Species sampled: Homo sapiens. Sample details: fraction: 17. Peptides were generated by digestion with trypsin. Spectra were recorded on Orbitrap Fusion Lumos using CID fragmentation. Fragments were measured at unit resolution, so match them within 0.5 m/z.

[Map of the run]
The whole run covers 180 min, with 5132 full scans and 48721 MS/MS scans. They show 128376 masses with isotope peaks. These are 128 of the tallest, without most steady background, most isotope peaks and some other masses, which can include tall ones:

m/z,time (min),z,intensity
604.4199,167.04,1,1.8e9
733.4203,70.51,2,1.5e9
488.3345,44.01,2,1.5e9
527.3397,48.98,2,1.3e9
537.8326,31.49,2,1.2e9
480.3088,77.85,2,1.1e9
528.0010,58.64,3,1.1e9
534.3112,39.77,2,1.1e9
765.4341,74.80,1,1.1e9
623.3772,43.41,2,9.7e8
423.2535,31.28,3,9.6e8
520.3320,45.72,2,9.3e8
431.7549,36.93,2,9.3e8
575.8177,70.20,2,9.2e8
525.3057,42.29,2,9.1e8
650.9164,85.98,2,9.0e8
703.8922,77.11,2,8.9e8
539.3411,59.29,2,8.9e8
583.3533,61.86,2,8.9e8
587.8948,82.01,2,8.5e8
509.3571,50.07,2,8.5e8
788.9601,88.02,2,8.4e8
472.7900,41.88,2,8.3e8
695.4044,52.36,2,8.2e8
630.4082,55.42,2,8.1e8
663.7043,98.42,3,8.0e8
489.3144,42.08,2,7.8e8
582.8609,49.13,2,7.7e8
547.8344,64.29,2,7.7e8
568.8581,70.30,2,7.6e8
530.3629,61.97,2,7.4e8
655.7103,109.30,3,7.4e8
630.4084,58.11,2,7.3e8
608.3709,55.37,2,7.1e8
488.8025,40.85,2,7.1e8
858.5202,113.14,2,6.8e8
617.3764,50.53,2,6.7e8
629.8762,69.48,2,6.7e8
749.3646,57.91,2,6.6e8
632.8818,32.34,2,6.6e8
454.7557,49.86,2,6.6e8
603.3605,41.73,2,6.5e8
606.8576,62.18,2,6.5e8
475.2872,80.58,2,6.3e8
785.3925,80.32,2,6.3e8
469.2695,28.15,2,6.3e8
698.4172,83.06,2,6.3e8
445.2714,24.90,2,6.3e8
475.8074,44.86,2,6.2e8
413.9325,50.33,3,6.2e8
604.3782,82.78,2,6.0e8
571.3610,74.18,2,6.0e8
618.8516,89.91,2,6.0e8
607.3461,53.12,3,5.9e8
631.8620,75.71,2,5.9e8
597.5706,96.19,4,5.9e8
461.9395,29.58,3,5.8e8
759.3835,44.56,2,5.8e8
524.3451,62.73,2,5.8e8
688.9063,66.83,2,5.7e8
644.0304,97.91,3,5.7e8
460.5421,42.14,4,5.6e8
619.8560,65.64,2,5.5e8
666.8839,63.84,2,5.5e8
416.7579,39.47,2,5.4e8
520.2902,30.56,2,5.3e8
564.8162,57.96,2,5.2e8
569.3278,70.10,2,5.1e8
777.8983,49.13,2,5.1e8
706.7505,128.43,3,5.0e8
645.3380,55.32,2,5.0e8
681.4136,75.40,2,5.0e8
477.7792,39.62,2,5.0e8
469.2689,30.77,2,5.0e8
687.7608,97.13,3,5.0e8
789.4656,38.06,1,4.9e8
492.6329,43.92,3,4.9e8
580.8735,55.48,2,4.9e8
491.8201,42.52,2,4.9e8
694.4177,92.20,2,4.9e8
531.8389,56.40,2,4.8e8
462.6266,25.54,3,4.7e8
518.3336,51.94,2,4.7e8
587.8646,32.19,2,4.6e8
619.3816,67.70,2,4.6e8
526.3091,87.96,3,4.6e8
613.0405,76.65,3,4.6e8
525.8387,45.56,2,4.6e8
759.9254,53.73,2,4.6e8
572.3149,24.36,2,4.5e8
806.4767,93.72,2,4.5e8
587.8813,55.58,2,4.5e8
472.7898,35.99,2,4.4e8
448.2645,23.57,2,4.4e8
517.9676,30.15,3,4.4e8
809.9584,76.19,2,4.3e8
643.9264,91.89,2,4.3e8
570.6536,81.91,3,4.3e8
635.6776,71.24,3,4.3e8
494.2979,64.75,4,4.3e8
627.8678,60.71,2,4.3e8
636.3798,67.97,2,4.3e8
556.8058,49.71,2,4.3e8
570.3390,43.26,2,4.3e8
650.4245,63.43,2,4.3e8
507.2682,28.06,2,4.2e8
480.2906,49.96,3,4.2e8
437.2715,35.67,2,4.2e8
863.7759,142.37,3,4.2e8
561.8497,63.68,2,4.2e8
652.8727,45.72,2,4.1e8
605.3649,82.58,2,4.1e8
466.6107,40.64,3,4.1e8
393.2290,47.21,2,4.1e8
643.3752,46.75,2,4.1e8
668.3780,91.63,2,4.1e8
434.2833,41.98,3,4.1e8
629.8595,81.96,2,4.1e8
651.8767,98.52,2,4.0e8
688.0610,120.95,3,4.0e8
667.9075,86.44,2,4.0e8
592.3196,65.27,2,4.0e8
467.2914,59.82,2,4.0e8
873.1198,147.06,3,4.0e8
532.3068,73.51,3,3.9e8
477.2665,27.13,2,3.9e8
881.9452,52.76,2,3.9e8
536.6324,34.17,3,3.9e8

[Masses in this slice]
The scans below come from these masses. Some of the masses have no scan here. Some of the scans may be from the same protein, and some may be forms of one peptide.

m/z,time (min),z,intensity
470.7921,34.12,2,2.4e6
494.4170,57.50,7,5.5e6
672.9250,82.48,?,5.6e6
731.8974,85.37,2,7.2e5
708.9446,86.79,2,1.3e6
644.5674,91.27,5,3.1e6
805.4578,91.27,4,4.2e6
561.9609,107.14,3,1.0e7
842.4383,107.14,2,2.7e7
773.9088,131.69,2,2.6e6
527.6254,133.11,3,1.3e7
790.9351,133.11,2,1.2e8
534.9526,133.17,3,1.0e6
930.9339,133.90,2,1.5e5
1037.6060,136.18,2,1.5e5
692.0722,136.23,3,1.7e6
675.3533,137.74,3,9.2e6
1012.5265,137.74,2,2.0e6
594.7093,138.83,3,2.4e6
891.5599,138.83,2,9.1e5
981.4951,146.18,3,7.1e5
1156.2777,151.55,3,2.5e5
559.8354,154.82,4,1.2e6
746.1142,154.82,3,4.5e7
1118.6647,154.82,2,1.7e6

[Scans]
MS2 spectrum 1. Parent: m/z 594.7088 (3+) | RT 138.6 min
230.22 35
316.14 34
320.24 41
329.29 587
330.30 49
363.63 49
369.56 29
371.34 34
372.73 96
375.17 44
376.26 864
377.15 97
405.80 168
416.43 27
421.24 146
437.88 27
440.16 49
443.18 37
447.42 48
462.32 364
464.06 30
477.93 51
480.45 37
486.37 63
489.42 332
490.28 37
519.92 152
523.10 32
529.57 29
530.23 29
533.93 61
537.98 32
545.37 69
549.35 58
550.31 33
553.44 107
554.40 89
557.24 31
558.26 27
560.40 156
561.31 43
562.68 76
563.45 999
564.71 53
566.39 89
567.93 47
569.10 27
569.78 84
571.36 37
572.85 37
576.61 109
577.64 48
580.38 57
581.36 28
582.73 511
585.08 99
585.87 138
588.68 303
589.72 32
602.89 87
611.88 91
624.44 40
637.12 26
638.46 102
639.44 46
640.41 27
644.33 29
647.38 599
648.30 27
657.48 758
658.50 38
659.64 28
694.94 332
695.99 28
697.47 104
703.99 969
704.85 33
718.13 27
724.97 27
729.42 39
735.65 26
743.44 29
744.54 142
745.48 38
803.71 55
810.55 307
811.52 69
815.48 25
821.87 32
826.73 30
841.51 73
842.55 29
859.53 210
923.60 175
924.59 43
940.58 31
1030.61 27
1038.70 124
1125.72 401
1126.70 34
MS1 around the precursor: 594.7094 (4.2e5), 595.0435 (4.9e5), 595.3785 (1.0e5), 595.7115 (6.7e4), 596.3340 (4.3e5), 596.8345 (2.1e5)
Possible identities:
1) (tmt)-PLLSGLLDSPALK(tmt) (firm, 99%)
From: Fatty acid synthase (FASN, P49327)
Assignments:
- y4^2+, 329.29
- y5^2+, 372.73
- y1, 376.26
- y1 isotope, 377.15
- b6^2+, 405.80
- y6-H2O^2+, 421.24
- b7^2+, 462.32
- y2, 489.42
- y2 isotope, 490.28
- b8^2+, 519.92
- b3, 553.44
- y3, 560.40
- y3 isotope, 561.31
- b9^2+, 563.45
- precursor-H2O^3+, 588.68
- b10-H2O^2+, 602.89
- b10^2+, 611.88
- b11-H2O^2+, 638.46
- b11^2+, 647.38
- y4, 657.48
- y4 isotope, 658.50
- b12-H2O^2+, 694.94
- b5, 697.47
- b12^2+, 703.99
- y5, 744.54
- y5 isotope, 745.48
- b6, 810.55
- b6 isotope, 811.52
- y6, 859.53
- b7, 923.60
- b7 isotope, 924.59
- b8, 1038.70
- b9, 1125.72
- b9 isotope, 1126.70

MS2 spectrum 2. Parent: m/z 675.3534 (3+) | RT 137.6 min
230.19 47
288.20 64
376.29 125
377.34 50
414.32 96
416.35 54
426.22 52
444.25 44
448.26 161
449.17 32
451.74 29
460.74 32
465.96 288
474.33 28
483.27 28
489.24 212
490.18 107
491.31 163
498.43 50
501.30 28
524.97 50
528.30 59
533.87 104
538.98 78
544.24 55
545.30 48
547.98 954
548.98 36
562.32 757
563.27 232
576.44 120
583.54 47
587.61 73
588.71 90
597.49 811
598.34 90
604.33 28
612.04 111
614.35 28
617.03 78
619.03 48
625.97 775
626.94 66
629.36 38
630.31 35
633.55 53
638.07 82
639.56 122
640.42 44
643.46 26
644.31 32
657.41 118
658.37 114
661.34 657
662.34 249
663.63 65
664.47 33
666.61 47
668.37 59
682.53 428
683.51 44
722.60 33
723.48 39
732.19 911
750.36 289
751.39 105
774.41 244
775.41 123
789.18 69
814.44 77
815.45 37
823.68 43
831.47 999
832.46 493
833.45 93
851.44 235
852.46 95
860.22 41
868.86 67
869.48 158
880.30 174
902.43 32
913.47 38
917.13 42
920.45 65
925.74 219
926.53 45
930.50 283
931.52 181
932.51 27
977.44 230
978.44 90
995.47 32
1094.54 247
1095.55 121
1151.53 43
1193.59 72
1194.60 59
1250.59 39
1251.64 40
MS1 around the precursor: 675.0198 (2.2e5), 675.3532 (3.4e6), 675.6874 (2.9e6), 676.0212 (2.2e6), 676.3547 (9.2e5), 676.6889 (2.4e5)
Possible identities:
1) (tmt)-AINC(triox)ATSGVVGLVNC(cam)LR (good, 85%)
From: Fatty acid synthase (FASN, P49327)
Assignments:
- y2, 288.20
- b2, 414.32
- y3, 448.26
- y3 isotope, 449.17
- y8^2+, 465.96
- b8-H2O^2+, 489.24
- b3, 528.30
- b9^2+, 547.98
- y4, 562.32
- y4 isotope, 563.27
- b10^2+, 597.49
- b11^2+, 625.97
- y12^2+, 638.07
- y5-NH3, 644.31
- y5, 661.34
- b12^2+, 682.53
- b13^2+, 732.19
- b5, 750.36
- b5 isotope, 751.39
- y6, 774.41
- y6 isotope, 775.41
- y7-NH3, 814.44
- y7-NH3 isotope, 815.45
- y7, 831.47
- y7 isotope, 832.46
- b6, 851.44
- b6 isotope, 852.46
- b7-H2O, 920.45
- b16^2+, 925.74
- y8, 930.50
- y8 isotope, 931.52
- b8-H2O, 977.44
- b8-H2O isotope, 978.44
- b8, 995.47
- b9, 1094.54
- b9 isotope, 1095.55
- b10, 1193.59
- b10 isotope, 1194.60
- b11, 1250.59

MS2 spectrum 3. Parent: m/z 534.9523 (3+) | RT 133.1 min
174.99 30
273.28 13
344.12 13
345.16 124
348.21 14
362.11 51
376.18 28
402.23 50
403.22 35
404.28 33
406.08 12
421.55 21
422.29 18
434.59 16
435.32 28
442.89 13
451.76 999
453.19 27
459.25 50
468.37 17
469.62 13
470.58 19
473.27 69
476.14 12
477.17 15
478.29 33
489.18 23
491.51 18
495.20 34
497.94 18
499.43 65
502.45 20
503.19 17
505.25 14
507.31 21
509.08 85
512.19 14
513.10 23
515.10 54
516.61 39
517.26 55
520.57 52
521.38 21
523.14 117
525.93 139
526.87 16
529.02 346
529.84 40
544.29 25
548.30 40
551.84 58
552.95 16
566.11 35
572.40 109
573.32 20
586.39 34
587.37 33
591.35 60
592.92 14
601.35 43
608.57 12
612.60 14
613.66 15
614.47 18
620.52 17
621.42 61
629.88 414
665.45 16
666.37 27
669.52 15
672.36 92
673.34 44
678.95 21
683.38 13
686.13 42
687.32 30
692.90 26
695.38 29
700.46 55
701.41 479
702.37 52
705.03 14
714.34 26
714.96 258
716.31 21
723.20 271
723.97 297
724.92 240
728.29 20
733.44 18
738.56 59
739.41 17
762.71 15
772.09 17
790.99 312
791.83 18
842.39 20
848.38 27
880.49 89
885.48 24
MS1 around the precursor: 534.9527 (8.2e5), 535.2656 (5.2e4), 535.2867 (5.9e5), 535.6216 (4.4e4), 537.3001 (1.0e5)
Possible identities:
1) (tmt)-DNLEFFLAGIGR with a sodium ion in place of a proton (+21.982 Da) (unlocalised) (good, 90%)
From: Fatty acid synthase (FASN, P49327)
Assignments:
- y3 or b1, 345.16
- y4, 402.23
- b2, 459.25
- y5, 473.27
- b6^2+, 509.08
- precursor-H2O^3+, 529.02
- a3, 544.29
- b3, 572.40
- b3 isotope, 573.32
- y6, 586.39
- y11^2+ or b9^2+, 629.88
- b11^2+, 714.96
- b4, 723.20
- y8, 880.49

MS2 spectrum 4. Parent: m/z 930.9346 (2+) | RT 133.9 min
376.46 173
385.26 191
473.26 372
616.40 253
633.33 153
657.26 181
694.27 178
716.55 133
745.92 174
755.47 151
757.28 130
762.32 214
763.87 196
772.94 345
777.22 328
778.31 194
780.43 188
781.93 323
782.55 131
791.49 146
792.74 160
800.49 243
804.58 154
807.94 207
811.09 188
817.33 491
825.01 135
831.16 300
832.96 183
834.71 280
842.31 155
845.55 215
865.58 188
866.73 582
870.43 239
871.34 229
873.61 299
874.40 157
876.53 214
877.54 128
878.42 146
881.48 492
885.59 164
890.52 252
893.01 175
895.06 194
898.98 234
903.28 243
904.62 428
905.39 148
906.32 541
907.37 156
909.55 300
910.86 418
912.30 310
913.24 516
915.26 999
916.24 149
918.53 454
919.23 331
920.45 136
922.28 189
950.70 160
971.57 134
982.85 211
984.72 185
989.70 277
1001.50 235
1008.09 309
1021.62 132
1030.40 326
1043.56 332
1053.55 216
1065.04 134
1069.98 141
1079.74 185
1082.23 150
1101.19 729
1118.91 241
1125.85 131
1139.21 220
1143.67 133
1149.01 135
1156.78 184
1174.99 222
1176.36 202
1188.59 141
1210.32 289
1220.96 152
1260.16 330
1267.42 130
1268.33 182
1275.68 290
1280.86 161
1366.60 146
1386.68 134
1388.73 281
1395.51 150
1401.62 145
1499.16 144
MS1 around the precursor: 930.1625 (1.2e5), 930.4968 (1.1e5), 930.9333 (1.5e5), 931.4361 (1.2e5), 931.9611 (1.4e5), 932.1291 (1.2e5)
Possible identities: unknown

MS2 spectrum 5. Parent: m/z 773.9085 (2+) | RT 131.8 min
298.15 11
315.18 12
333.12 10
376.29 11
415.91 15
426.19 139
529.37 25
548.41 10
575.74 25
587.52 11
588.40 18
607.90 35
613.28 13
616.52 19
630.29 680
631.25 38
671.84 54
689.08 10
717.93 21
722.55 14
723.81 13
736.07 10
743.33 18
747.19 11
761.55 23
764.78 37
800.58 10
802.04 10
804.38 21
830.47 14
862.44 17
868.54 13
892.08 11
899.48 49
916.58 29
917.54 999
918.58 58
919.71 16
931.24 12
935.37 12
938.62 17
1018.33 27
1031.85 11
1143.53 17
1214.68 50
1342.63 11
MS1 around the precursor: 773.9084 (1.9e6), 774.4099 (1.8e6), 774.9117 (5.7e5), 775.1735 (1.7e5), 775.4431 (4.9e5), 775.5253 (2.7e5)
Possible identities:
1) (tmt)-WLSTSIPEAQW (firm, 99%)
From: Fatty acid synthase (FASN, P49327)
Assignments:
- y2, 333.12
- b2, 529.37
- y5, 630.29
- y5 isotope, 631.25
- precursor-H2O^2+, 764.78
- b5, 804.38
- b6-H2O, 899.48
- b6, 917.54
- b6 isotope, 918.58
- y9, 1018.33
- b9, 1214.68

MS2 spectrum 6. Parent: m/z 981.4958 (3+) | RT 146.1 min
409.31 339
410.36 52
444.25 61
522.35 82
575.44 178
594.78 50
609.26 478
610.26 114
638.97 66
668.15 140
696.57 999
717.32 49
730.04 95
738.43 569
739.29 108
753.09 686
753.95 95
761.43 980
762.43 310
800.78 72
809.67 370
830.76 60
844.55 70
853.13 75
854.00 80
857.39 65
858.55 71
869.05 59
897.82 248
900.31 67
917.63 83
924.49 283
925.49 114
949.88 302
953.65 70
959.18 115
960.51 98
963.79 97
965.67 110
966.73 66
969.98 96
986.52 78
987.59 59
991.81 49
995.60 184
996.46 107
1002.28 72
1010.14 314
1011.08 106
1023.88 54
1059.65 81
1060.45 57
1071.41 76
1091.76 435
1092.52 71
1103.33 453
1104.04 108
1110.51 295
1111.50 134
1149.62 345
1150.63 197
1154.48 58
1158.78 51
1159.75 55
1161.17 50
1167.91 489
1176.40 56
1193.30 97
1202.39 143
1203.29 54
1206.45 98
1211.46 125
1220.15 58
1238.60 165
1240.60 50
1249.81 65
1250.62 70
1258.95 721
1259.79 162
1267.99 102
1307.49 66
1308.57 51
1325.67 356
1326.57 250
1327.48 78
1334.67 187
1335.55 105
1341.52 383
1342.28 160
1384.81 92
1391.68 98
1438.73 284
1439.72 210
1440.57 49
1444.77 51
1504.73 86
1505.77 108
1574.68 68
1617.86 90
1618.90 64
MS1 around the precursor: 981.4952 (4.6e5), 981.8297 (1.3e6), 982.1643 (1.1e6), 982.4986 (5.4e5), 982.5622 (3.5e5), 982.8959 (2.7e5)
Possible identities:
1) (tmt)-LTSTEPQYGQGILSQDAWESLFSR (firm, 99%)
From: Fatty acid synthase (FASN, P49327)
Assignments:
- y3, 409.31
- y3 isotope, 410.36
- b2, 444.25
- y4, 522.35
- b8^2+, 575.44
- y5, 609.26
- y5 isotope, 610.26
- b11^2+, 696.57
- y6, 738.43
- y6 isotope, 739.29
- b12^2+, 753.09
- b5, 761.43
- b5 isotope, 762.43
- b13^2+, 809.67
- b14^2+, 853.13
- b6, 858.55
- y15^2+, 869.05
- y16^2+, 897.82
- y7, 924.49
- y7 isotope, 925.49
- b16-H2O^2+, 965.67
- y17-H2O^2+, 969.98
- b7, 986.52
- b7 isotope, 987.59
- y8, 995.60
- y8 isotope, 996.46
- b17^2+, 1010.14
- y19^2+, 1091.76
- b18^2+, 1103.33
- y9, 1110.51
- y9 isotope, 1111.50
- b8, 1149.62
- b8 isotope, 1150.63
- b19-H2O^2+, 1158.78
- b19^2+, 1167.91
- b20^2+, 1211.46
- y10, 1238.60
- b21^2+, 1267.99
- y11, 1325.67
- y11 isotope, 1326.57
- b10, 1334.67
- b10 isotope, 1335.55
- b22^2+, 1341.52
- b23^2+, 1384.81
- b11, 1391.68
- y12, 1438.73
- y12 isotope, 1439.72
- b12, 1504.73
- b13, 1617.86
- b13 isotope, 1618.90

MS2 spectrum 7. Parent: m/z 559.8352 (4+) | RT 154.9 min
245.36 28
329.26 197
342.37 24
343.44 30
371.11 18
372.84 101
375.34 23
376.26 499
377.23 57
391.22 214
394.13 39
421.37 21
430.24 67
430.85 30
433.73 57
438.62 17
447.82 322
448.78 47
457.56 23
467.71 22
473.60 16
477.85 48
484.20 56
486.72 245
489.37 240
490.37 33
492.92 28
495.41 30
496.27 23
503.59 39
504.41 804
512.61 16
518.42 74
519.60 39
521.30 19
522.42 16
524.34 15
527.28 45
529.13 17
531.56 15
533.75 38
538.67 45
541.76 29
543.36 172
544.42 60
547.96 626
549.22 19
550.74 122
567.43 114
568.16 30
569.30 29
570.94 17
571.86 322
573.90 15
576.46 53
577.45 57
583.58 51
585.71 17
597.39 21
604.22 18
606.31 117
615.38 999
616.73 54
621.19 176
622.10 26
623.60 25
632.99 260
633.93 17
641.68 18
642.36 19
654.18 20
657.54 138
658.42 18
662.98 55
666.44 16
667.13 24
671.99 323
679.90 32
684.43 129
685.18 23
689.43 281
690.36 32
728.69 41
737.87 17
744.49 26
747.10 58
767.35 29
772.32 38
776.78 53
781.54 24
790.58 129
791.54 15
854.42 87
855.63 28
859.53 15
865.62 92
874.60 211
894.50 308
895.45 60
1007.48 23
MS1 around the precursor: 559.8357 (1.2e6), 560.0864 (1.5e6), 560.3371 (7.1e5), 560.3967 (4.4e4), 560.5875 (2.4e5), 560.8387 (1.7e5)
Relative to scan 1, the neutral mass is about 454.21 Da heavier. The peaks in common include that scan's y1, y2, y4, y4^2+, y5 and y5^2+. Shifted by that mass, divided by the ion's charge: scan 1's b6^2+ to 632.99 (b10^2+ here), b7^2+ to 689.43 (b11^2+ here), b9^2+ to 790.58 (b13^2+ here), b11^2+ to 874.60 (b15^2+ here).
Possible identities:
1) (tmt)-LPEDPLLSGLLDSPALK(tmt) (firm, 99%)
From: Fatty acid synthase (FASN, P49327)
Assignments:
- y4^2+, 329.26
- y5^2+, 372.84
- y1, 376.26
- y1 isotope, 377.23
- b5^2+, 391.22
- b6^2+, 447.82
- y7^2+, 486.72
- y2, 489.37
- y2 isotope, 490.37
- b7^2+, 504.41
- y8^2+ or y3-NH3, 543.36
- b8^2+, 547.96
- b9-H2O^2+, 567.43
- y9^2+, 571.86
- y10^2+, 615.38
- b10^2+, 632.99
- y4, 657.54
- y4 isotope, 658.42
- y11^2+, 671.99
- b4, 684.43
- b11^2+, 689.43
- y5, 744.49
- b13^2+, 790.58
- b15-H2O^2+, 865.62
- b15^2+, 874.60
- b6, 894.50
- b6 isotope, 895.45

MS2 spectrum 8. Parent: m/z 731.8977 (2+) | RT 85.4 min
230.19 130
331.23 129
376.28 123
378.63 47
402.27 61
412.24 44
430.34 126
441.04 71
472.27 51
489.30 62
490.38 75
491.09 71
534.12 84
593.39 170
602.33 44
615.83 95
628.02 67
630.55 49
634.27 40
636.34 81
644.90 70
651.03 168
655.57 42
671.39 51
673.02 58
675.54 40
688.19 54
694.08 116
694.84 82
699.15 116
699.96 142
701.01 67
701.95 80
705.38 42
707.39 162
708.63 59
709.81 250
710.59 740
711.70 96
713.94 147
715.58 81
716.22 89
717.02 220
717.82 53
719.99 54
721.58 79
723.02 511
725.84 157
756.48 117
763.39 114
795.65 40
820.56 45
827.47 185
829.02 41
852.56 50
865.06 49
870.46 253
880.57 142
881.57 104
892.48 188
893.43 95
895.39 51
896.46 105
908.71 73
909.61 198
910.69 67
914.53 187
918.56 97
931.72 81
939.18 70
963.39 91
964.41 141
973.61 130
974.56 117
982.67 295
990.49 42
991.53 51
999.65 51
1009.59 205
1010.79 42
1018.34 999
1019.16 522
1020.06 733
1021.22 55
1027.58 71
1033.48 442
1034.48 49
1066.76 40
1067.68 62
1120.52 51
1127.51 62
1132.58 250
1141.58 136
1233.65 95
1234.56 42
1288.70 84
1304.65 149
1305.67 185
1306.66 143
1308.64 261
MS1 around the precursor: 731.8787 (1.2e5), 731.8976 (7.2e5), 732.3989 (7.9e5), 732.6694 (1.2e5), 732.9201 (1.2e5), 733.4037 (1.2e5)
Possible identities:
1) (tmt)-TVYYASLNFR (firm, 99%)
From: Fatty acid synthase (FASN, P49327)
Assignments:
- b1, 331.23
- a2, 402.27
- b2-H2O, 412.24
- b2, 430.34
- b3, 593.39
- y5, 636.34
- y6, 707.39
- precursor-H2O^2+, 723.02
- b4, 756.48
- b5, 827.47
- y7, 870.46
- b6-H2O, 896.46
- b6, 914.53
- b7-H2O, 1009.59
- b7-H2O isotope, 1010.79
- b7, 1027.58
- y8, 1033.48
- y8 isotope, 1034.48
- y9, 1132.58
- b8, 1141.58
- b9, 1288.70

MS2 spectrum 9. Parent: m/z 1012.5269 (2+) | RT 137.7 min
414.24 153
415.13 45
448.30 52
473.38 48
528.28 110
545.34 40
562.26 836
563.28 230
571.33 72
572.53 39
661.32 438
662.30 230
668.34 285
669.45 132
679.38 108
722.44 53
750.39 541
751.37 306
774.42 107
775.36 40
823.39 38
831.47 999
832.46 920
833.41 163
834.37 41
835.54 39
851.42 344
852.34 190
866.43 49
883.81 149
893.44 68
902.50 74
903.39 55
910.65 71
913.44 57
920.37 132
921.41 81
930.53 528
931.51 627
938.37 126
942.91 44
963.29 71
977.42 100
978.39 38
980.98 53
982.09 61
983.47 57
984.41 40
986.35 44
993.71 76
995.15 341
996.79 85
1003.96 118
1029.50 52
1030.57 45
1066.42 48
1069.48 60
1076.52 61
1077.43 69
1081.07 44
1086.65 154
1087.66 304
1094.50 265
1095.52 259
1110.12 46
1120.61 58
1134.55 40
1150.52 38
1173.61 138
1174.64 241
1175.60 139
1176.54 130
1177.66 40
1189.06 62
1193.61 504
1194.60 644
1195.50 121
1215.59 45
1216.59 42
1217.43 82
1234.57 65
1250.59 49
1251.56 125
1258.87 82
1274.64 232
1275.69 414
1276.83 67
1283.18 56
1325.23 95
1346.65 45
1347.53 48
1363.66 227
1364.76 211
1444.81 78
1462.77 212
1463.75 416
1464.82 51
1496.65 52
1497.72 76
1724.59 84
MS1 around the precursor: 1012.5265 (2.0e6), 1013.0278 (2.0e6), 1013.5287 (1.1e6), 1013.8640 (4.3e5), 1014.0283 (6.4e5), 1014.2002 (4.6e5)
Same neutral mass as scan 2, at another charge and at about the same time. The peaks in common include that scan's b10, b11, y3, y4, y5, y6, y7 and y8.
Possible identities:
1) (tmt)-AINC(triox)ATSGVVGLVNC(cam)LR (good, 90%)
From: Fatty acid synthase (FASN, P49327)
Assignments:
- b2, 414.24
- b2 isotope, 415.13
- y3, 448.30
- b3, 528.28
- y4, 562.26
- y4 isotope, 563.28
- y5, 661.32
- b4, 679.38
- a5, 722.44
- b5, 750.39
- b5 isotope, 751.37
- y6, 774.42
- y6 isotope, 775.36
- a6, 823.39
- y7, 831.47
- b6, 851.42
- b6 isotope, 852.34
- y8-NH3, 913.44
- b7-H2O, 920.37
- y8, 930.53
- b7, 938.37
- b8-H2O, 977.42
- y9, 1029.50
- y10-NH3, 1069.48
- b9-H2O, 1076.52
- b9-NH3, 1077.43
- y10, 1086.65
- b9, 1094.50
- y11, 1173.61
- b10, 1193.61
- b11, 1250.59
- y12, 1274.64
- b12-NH3, 1346.65
- b12-NH3 isotope, 1347.53
- b12, 1363.66
- b12 isotope, 1364.76
- b13-H2O, 1444.81
- b13, 1462.77
- y14, 1496.65

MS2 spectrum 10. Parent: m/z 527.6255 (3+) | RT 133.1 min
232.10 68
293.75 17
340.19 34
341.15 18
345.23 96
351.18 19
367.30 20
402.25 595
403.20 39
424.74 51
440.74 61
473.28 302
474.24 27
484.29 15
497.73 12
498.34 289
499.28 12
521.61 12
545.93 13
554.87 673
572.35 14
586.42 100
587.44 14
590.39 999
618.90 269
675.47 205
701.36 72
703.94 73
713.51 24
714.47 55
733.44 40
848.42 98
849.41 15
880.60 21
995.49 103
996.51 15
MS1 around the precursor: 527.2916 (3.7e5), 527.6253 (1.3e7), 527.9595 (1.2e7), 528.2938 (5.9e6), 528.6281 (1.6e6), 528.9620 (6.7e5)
Compared with scan 3, the neutral mass is about 21.98 Da lighter. The peaks in common include scan 3's b3, y4, y5, y6 and y8. Shifted by that mass, divided by the ion's charge: that scan's b4 to 701.36, b6^2+ to 498.34, b11^2+ to 703.94.
Possible identities:
1) (tmt)-DNLEFFLAGIGR (firm, 99%)
From: Fatty acid synthase (FASN, P49327)
Assignments:
- y2, 232.10
- y3 or b1, 345.23
- y7^2+, 367.30
- y4, 402.25
- y4 isotope, 403.20
- b5^2+, 424.74
- y8^2+, 440.74
- y5, 473.28
- y5 isotope, 474.24
- b6^2+, 498.34
- b7^2+, 554.87
- b3, 572.35
- y6, 586.42
- y6 isotope, 587.44
- b8^2+, 590.39
- y11^2+ or b9^2+, 618.90
- b10^2+, 675.47
- b4, 701.36
- b11^2+, 703.94
- y7, 733.44
- b5, 848.42
- b5 isotope, 849.41
- y8, 880.60
- b6, 995.49
- b6 isotope, 996.51

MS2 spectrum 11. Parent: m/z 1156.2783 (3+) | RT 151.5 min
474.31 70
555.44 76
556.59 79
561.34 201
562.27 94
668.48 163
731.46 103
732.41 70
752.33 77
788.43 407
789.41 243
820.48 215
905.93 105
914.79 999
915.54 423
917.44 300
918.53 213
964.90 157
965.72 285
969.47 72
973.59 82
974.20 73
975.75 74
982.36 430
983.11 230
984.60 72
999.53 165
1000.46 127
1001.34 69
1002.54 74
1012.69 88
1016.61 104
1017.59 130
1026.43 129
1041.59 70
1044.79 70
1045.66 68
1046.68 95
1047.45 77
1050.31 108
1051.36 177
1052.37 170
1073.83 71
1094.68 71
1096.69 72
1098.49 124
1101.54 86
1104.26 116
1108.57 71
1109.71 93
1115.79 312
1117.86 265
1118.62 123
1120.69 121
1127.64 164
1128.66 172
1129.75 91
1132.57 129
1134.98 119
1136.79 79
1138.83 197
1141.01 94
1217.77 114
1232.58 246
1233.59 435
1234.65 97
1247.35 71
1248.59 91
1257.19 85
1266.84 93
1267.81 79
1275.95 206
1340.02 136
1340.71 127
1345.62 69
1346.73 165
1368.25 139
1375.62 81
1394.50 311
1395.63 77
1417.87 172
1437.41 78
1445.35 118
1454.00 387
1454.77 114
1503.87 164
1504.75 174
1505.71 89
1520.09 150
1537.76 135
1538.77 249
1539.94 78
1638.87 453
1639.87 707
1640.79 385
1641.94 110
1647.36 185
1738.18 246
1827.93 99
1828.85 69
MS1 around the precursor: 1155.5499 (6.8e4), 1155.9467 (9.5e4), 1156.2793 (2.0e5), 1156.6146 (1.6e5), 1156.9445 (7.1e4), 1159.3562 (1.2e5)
Possible identities:
1) (tmt)-VLIISTSTTNDYTPQVSAITDVEGGLSDALR selected as M+1 (fair, 70%)
2) (tmt)-VLIISTSTTN(deam)DYTPQVSAITDVEGGLSDALR (speculative, 25%)
From: Biorientation of chromosomes in cell division protein 1-like 1 (BOD1L1, Q8NFC6)
Assignments under the best match:
- y4, 474.31
- b3, 555.44
- y5, 561.34
- y5 isotope, 562.27
- b4, 668.48
- y7, 731.46
- y15^2+, 752.33
- y8, 788.43
- y8 isotope, 789.41
- y18^2+, 914.79
- y9, 917.44
- y9 isotope, 918.53
- y19^2+, 964.90
- b16^2+, 982.36
- y10-NH3, 999.53
- y10-NH3 isotope, 1000.46
- y10 or a8, 1016.61
- b8, 1044.79
- y20^2+, 1046.68
- y21^2+, 1104.26
- b19-H2O^2+, 1108.57
- b19^2+, 1117.86
- b9-H2O, 1127.64
- y12, 1232.58
- b23^2+, 1340.02
- y13, 1345.62
- a11, 1346.73
- b24^2+, 1368.25
- y15 or y29-H2O^2+, 1503.87
- b12, 1537.76
- b13, 1638.87
- y18, 1827.93
- y18 isotope, 1828.85

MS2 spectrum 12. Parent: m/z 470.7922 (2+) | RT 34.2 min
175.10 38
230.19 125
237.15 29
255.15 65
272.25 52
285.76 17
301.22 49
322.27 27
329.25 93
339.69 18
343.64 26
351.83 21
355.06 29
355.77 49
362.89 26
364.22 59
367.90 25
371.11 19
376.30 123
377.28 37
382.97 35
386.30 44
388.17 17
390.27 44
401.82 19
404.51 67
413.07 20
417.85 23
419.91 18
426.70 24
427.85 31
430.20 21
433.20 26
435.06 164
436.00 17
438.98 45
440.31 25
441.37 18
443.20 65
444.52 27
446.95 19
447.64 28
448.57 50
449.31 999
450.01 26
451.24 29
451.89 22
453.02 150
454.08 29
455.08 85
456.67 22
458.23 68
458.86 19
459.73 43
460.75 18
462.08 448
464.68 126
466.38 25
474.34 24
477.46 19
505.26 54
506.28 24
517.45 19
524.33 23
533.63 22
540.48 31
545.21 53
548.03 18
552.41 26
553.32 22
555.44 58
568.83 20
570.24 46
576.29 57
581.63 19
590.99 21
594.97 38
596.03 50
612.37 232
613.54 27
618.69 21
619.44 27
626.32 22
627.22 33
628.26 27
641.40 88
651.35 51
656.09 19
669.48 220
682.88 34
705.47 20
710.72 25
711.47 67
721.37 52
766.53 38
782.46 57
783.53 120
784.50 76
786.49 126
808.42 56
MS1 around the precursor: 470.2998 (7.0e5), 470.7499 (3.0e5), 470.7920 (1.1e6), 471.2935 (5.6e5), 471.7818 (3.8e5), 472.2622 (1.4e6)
Possible identities:
1) (tmt)-VGPSVPR (firm, 98%)
From: Lysine-specific demethylase PHF2 (PHF2, O75151)
Assignments:
- y1, 175.10
- y2-NH3, 255.15
- y2, 272.25
- a1, 301.22
- b1, 329.25
- b2, 386.30
- y4-H2O, 440.31
- precursor-H2O^2+, 462.08
- b4-H2O, 552.41
- y5, 555.44
- y6, 612.37
- y6 isotope, 613.54
- a5, 641.40
- b5, 669.48
- b6, 766.53

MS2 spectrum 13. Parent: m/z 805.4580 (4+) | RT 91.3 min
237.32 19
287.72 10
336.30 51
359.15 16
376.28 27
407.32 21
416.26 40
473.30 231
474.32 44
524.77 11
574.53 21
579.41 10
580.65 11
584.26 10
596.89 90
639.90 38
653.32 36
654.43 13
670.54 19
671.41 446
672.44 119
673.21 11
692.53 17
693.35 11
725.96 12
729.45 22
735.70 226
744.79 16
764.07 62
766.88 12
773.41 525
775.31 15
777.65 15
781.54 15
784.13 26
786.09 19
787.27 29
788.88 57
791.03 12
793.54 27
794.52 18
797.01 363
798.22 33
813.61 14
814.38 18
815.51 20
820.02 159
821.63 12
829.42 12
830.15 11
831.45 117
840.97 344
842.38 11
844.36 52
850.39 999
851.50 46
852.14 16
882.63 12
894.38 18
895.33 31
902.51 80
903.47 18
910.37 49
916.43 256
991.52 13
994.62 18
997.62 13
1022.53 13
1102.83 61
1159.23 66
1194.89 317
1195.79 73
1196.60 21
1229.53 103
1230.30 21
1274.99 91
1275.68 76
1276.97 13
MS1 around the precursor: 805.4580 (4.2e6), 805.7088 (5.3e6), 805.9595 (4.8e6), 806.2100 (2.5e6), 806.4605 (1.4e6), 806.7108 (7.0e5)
Possible identities:
1) (tmt)-K(tmt)LQELSSK(tmt)ADEASELAC(cam)PTPK(tmt) (firm, 99%)
From: Fatty acid synthase (FASN, P49327)
Assignments:
- y4^2+, 336.30
- y1, 376.28
- y5^2+, 416.26
- y2, 473.30
- y2 isotope, 474.32
- y3, 574.53
- b10^3+, 596.89
- y4, 671.41
- b14^3+, 735.70
- b15^3+, 773.41
- b16^3+, 797.01
- y5, 831.45
- b17^3+, 850.39
- y6, 902.51
- y6 isotope, 903.47
- b19^3+, 916.43
- b14^2+, 1102.83
- b15^2+, 1159.23
- b16^2+, 1194.89
- b17^2+, 1274.99

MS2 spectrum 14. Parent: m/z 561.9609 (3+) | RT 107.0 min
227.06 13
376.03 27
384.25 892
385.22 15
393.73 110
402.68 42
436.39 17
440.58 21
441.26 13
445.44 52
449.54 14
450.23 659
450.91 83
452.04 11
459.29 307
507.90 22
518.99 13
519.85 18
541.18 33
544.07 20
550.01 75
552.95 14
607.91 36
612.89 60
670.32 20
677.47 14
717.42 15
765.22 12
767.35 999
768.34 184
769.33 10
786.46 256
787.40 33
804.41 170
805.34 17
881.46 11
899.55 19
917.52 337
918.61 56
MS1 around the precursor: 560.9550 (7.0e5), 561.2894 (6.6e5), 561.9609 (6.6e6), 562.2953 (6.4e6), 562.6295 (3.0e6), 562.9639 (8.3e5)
Against scan 5, the neutral mass is about 137.06 Da heavier. Shared peaks include that scan's b5 and b6. Moved by the same mass: scan 5's y5 to 767.35 (y6 here).
Possible identities:
1) (tmt)-WLSTSIPEAQWH (good, 90%)
From: Fatty acid synthase (FASN, P49327)
Assignments:
- y6^2+, 384.25
- b5-H2O^2+, 393.73
- b5^2+, 402.68
- y7^2+, 440.58
- b6-H2O^2+, 450.23
- b6^2+, 459.29
- b7^2+, 507.90
- y4, 541.18
- b9^2+, 607.91
- y5, 670.32
- y6, 767.35
- y6 isotope, 768.34
- b5-H2O, 786.46
- b5-H2O isotope, 787.40
- b5, 804.41
- b5 isotope, 805.34
- b6, 917.52
- b6 isotope, 918.61

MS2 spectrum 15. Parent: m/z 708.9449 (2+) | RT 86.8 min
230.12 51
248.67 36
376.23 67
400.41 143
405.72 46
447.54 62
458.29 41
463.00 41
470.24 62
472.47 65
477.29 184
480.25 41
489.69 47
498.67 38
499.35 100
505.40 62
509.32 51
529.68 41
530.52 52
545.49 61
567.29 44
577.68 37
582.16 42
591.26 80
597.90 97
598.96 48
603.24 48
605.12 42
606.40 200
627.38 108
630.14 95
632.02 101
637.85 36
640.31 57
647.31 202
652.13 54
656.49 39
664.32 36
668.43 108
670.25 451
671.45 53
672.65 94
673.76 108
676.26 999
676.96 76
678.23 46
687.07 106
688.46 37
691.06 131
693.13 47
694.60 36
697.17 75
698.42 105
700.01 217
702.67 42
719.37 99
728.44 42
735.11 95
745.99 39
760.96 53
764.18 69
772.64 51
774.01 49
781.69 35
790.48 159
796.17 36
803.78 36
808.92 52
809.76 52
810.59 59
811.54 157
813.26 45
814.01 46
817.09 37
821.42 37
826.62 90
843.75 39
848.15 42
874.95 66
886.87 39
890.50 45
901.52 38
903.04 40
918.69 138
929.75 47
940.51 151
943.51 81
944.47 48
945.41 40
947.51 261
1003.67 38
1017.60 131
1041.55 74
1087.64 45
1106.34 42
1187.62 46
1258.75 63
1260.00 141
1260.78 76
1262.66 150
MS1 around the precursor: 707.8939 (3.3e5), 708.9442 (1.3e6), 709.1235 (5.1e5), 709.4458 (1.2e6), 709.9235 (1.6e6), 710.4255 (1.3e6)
Possible identities:
1) (tmt)-GLVQALQ(deam)TK(tmt) (firm, 99%)
From: Fatty acid synthase (FASN, P49327)
Assignments:
- y1, 376.23
- b2, 400.41
- y2, 477.29
- b3, 499.35
- y3, 606.40
- b4, 627.38
- b5, 698.42
- precursor-H2O^2+, 700.01
- y4, 719.37
- y5, 790.48
- b6, 811.54
- y6-NH3, 901.52
- y6, 918.69
- b7, 940.51
- y7, 1017.60
- b8, 1041.55

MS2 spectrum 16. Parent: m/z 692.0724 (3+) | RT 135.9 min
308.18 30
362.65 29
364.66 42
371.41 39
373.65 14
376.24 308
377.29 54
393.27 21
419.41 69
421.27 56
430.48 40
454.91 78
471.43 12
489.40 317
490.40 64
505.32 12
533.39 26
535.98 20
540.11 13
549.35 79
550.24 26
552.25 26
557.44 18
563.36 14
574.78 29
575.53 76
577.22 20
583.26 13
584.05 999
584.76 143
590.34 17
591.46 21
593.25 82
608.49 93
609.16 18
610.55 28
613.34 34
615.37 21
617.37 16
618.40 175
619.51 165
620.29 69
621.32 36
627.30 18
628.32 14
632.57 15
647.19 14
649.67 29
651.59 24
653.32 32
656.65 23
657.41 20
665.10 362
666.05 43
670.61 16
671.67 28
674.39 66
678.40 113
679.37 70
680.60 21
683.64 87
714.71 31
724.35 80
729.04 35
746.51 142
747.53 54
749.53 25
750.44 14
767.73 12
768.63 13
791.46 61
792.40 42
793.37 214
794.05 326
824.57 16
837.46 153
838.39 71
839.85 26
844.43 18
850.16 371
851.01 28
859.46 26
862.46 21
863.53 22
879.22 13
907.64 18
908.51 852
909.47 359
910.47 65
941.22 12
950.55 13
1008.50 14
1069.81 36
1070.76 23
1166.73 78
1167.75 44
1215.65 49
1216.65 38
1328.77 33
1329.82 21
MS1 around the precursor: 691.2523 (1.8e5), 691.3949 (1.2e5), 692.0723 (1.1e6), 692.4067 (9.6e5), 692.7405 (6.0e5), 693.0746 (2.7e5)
Possible identities:
1) (tmt)-FM(ox)EAIAPPLLQELK(tmt) (firm, 99%)
From: Fatty acid synthase (FASN, P49327)
Assignments:
- y1, 376.24
- y2, 489.40
- y2 isotope, 490.40
- y8^2+, 584.05
- b9^2+, 608.49
- y3, 618.40
- b3, 653.32
- b10^2+, 665.10
- b4, 724.35
- b11^2+, 729.04
- y4, 746.51
- y4 isotope, 747.53
- b12^2+, 793.37
- b5, 837.46
- b5 isotope, 838.39
- b13^2+, 850.16
- y5, 859.46
- b6, 908.51
- b6 isotope, 909.47
- y7, 1069.81
- y7 isotope, 1070.76
- y8, 1166.73
- y8 isotope, 1167.75
- b9, 1215.65
- b9 isotope, 1216.65
- b10, 1328.77
- b10 isotope, 1329.82

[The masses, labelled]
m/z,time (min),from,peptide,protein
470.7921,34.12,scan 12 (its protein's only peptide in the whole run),(tmt)-VGPSVPR,PHF2 (rests on one peptide)
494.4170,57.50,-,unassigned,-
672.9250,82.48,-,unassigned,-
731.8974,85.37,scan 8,(tmt)-TVYYASLNFR,FASN
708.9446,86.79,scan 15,(tmt)-GLVQALQ(deam)TK(tmt),FASN
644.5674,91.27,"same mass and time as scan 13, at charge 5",(tmt)-K(tmt)LQELSSK(tmt)ADEASELAC(cam)PTPK(tmt),FASN
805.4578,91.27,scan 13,(tmt)-K(tmt)LQELSSK(tmt)ADEASELAC(cam)PTPK(tmt),FASN
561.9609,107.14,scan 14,(tmt)-WLSTSIPEAQWH,FASN
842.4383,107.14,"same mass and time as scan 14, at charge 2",(tmt)-WLSTSIPEAQWH,FASN
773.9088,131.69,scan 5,(tmt)-WLSTSIPEAQW,FASN
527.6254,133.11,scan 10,(tmt)-DNLEFFLAGIGR,FASN
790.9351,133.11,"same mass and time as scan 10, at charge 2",(tmt)-DNLEFFLAGIGR,FASN
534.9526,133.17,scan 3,(tmt)-DNLEFFLAGIGR + a sodium ion in place of a proton (+21.982 Da) (site open),FASN
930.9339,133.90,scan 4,unassigned,-
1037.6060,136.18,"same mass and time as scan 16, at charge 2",(tmt)-FM(ox)EAIAPPLLQELK(tmt),FASN
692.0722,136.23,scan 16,(tmt)-FM(ox)EAIAPPLLQELK(tmt),FASN
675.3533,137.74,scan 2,(tmt)-AINC(triox)ATSGVVGLVNC(cam)LR,FASN
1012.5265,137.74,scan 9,(tmt)-AINC(triox)ATSGVVGLVNC(cam)LR,FASN
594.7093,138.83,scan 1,(tmt)-PLLSGLLDSPALK(tmt),FASN
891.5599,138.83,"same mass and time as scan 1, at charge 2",(tmt)-PLLSGLLDSPALK(tmt),FASN
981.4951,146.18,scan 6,(tmt)-LTSTEPQYGQGILSQDAWESLFSR,FASN
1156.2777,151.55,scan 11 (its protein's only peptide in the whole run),(tmt)-VLIISTSTTNDYTPQVSAITDVEGGLSDALR selected as M+1 (uncertain),BOD1L1 (rests on one peptide)
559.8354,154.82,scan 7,(tmt)-LPEDPLLSGLLDSPALK(tmt),FASN
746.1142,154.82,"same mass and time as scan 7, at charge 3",(tmt)-LPEDPLLSGLLDSPALK(tmt),FASN
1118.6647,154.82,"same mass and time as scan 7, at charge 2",(tmt)-LPEDPLLSGLLDSPALK(tmt),FASN

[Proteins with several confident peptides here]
- Scans 1, 2, 3, 5, 6, 7, 8, 9, 10, 13, 14, 15 and 16: 11 peptides of Fatty acid synthase (FASN, P49327). These scans cover residues 686-699, 712-723, 791-802, 1143-1151, 1209-1225, 1360-1383, 1445-1461, 1565-1574 and 2186-2206 of its 2511 residues.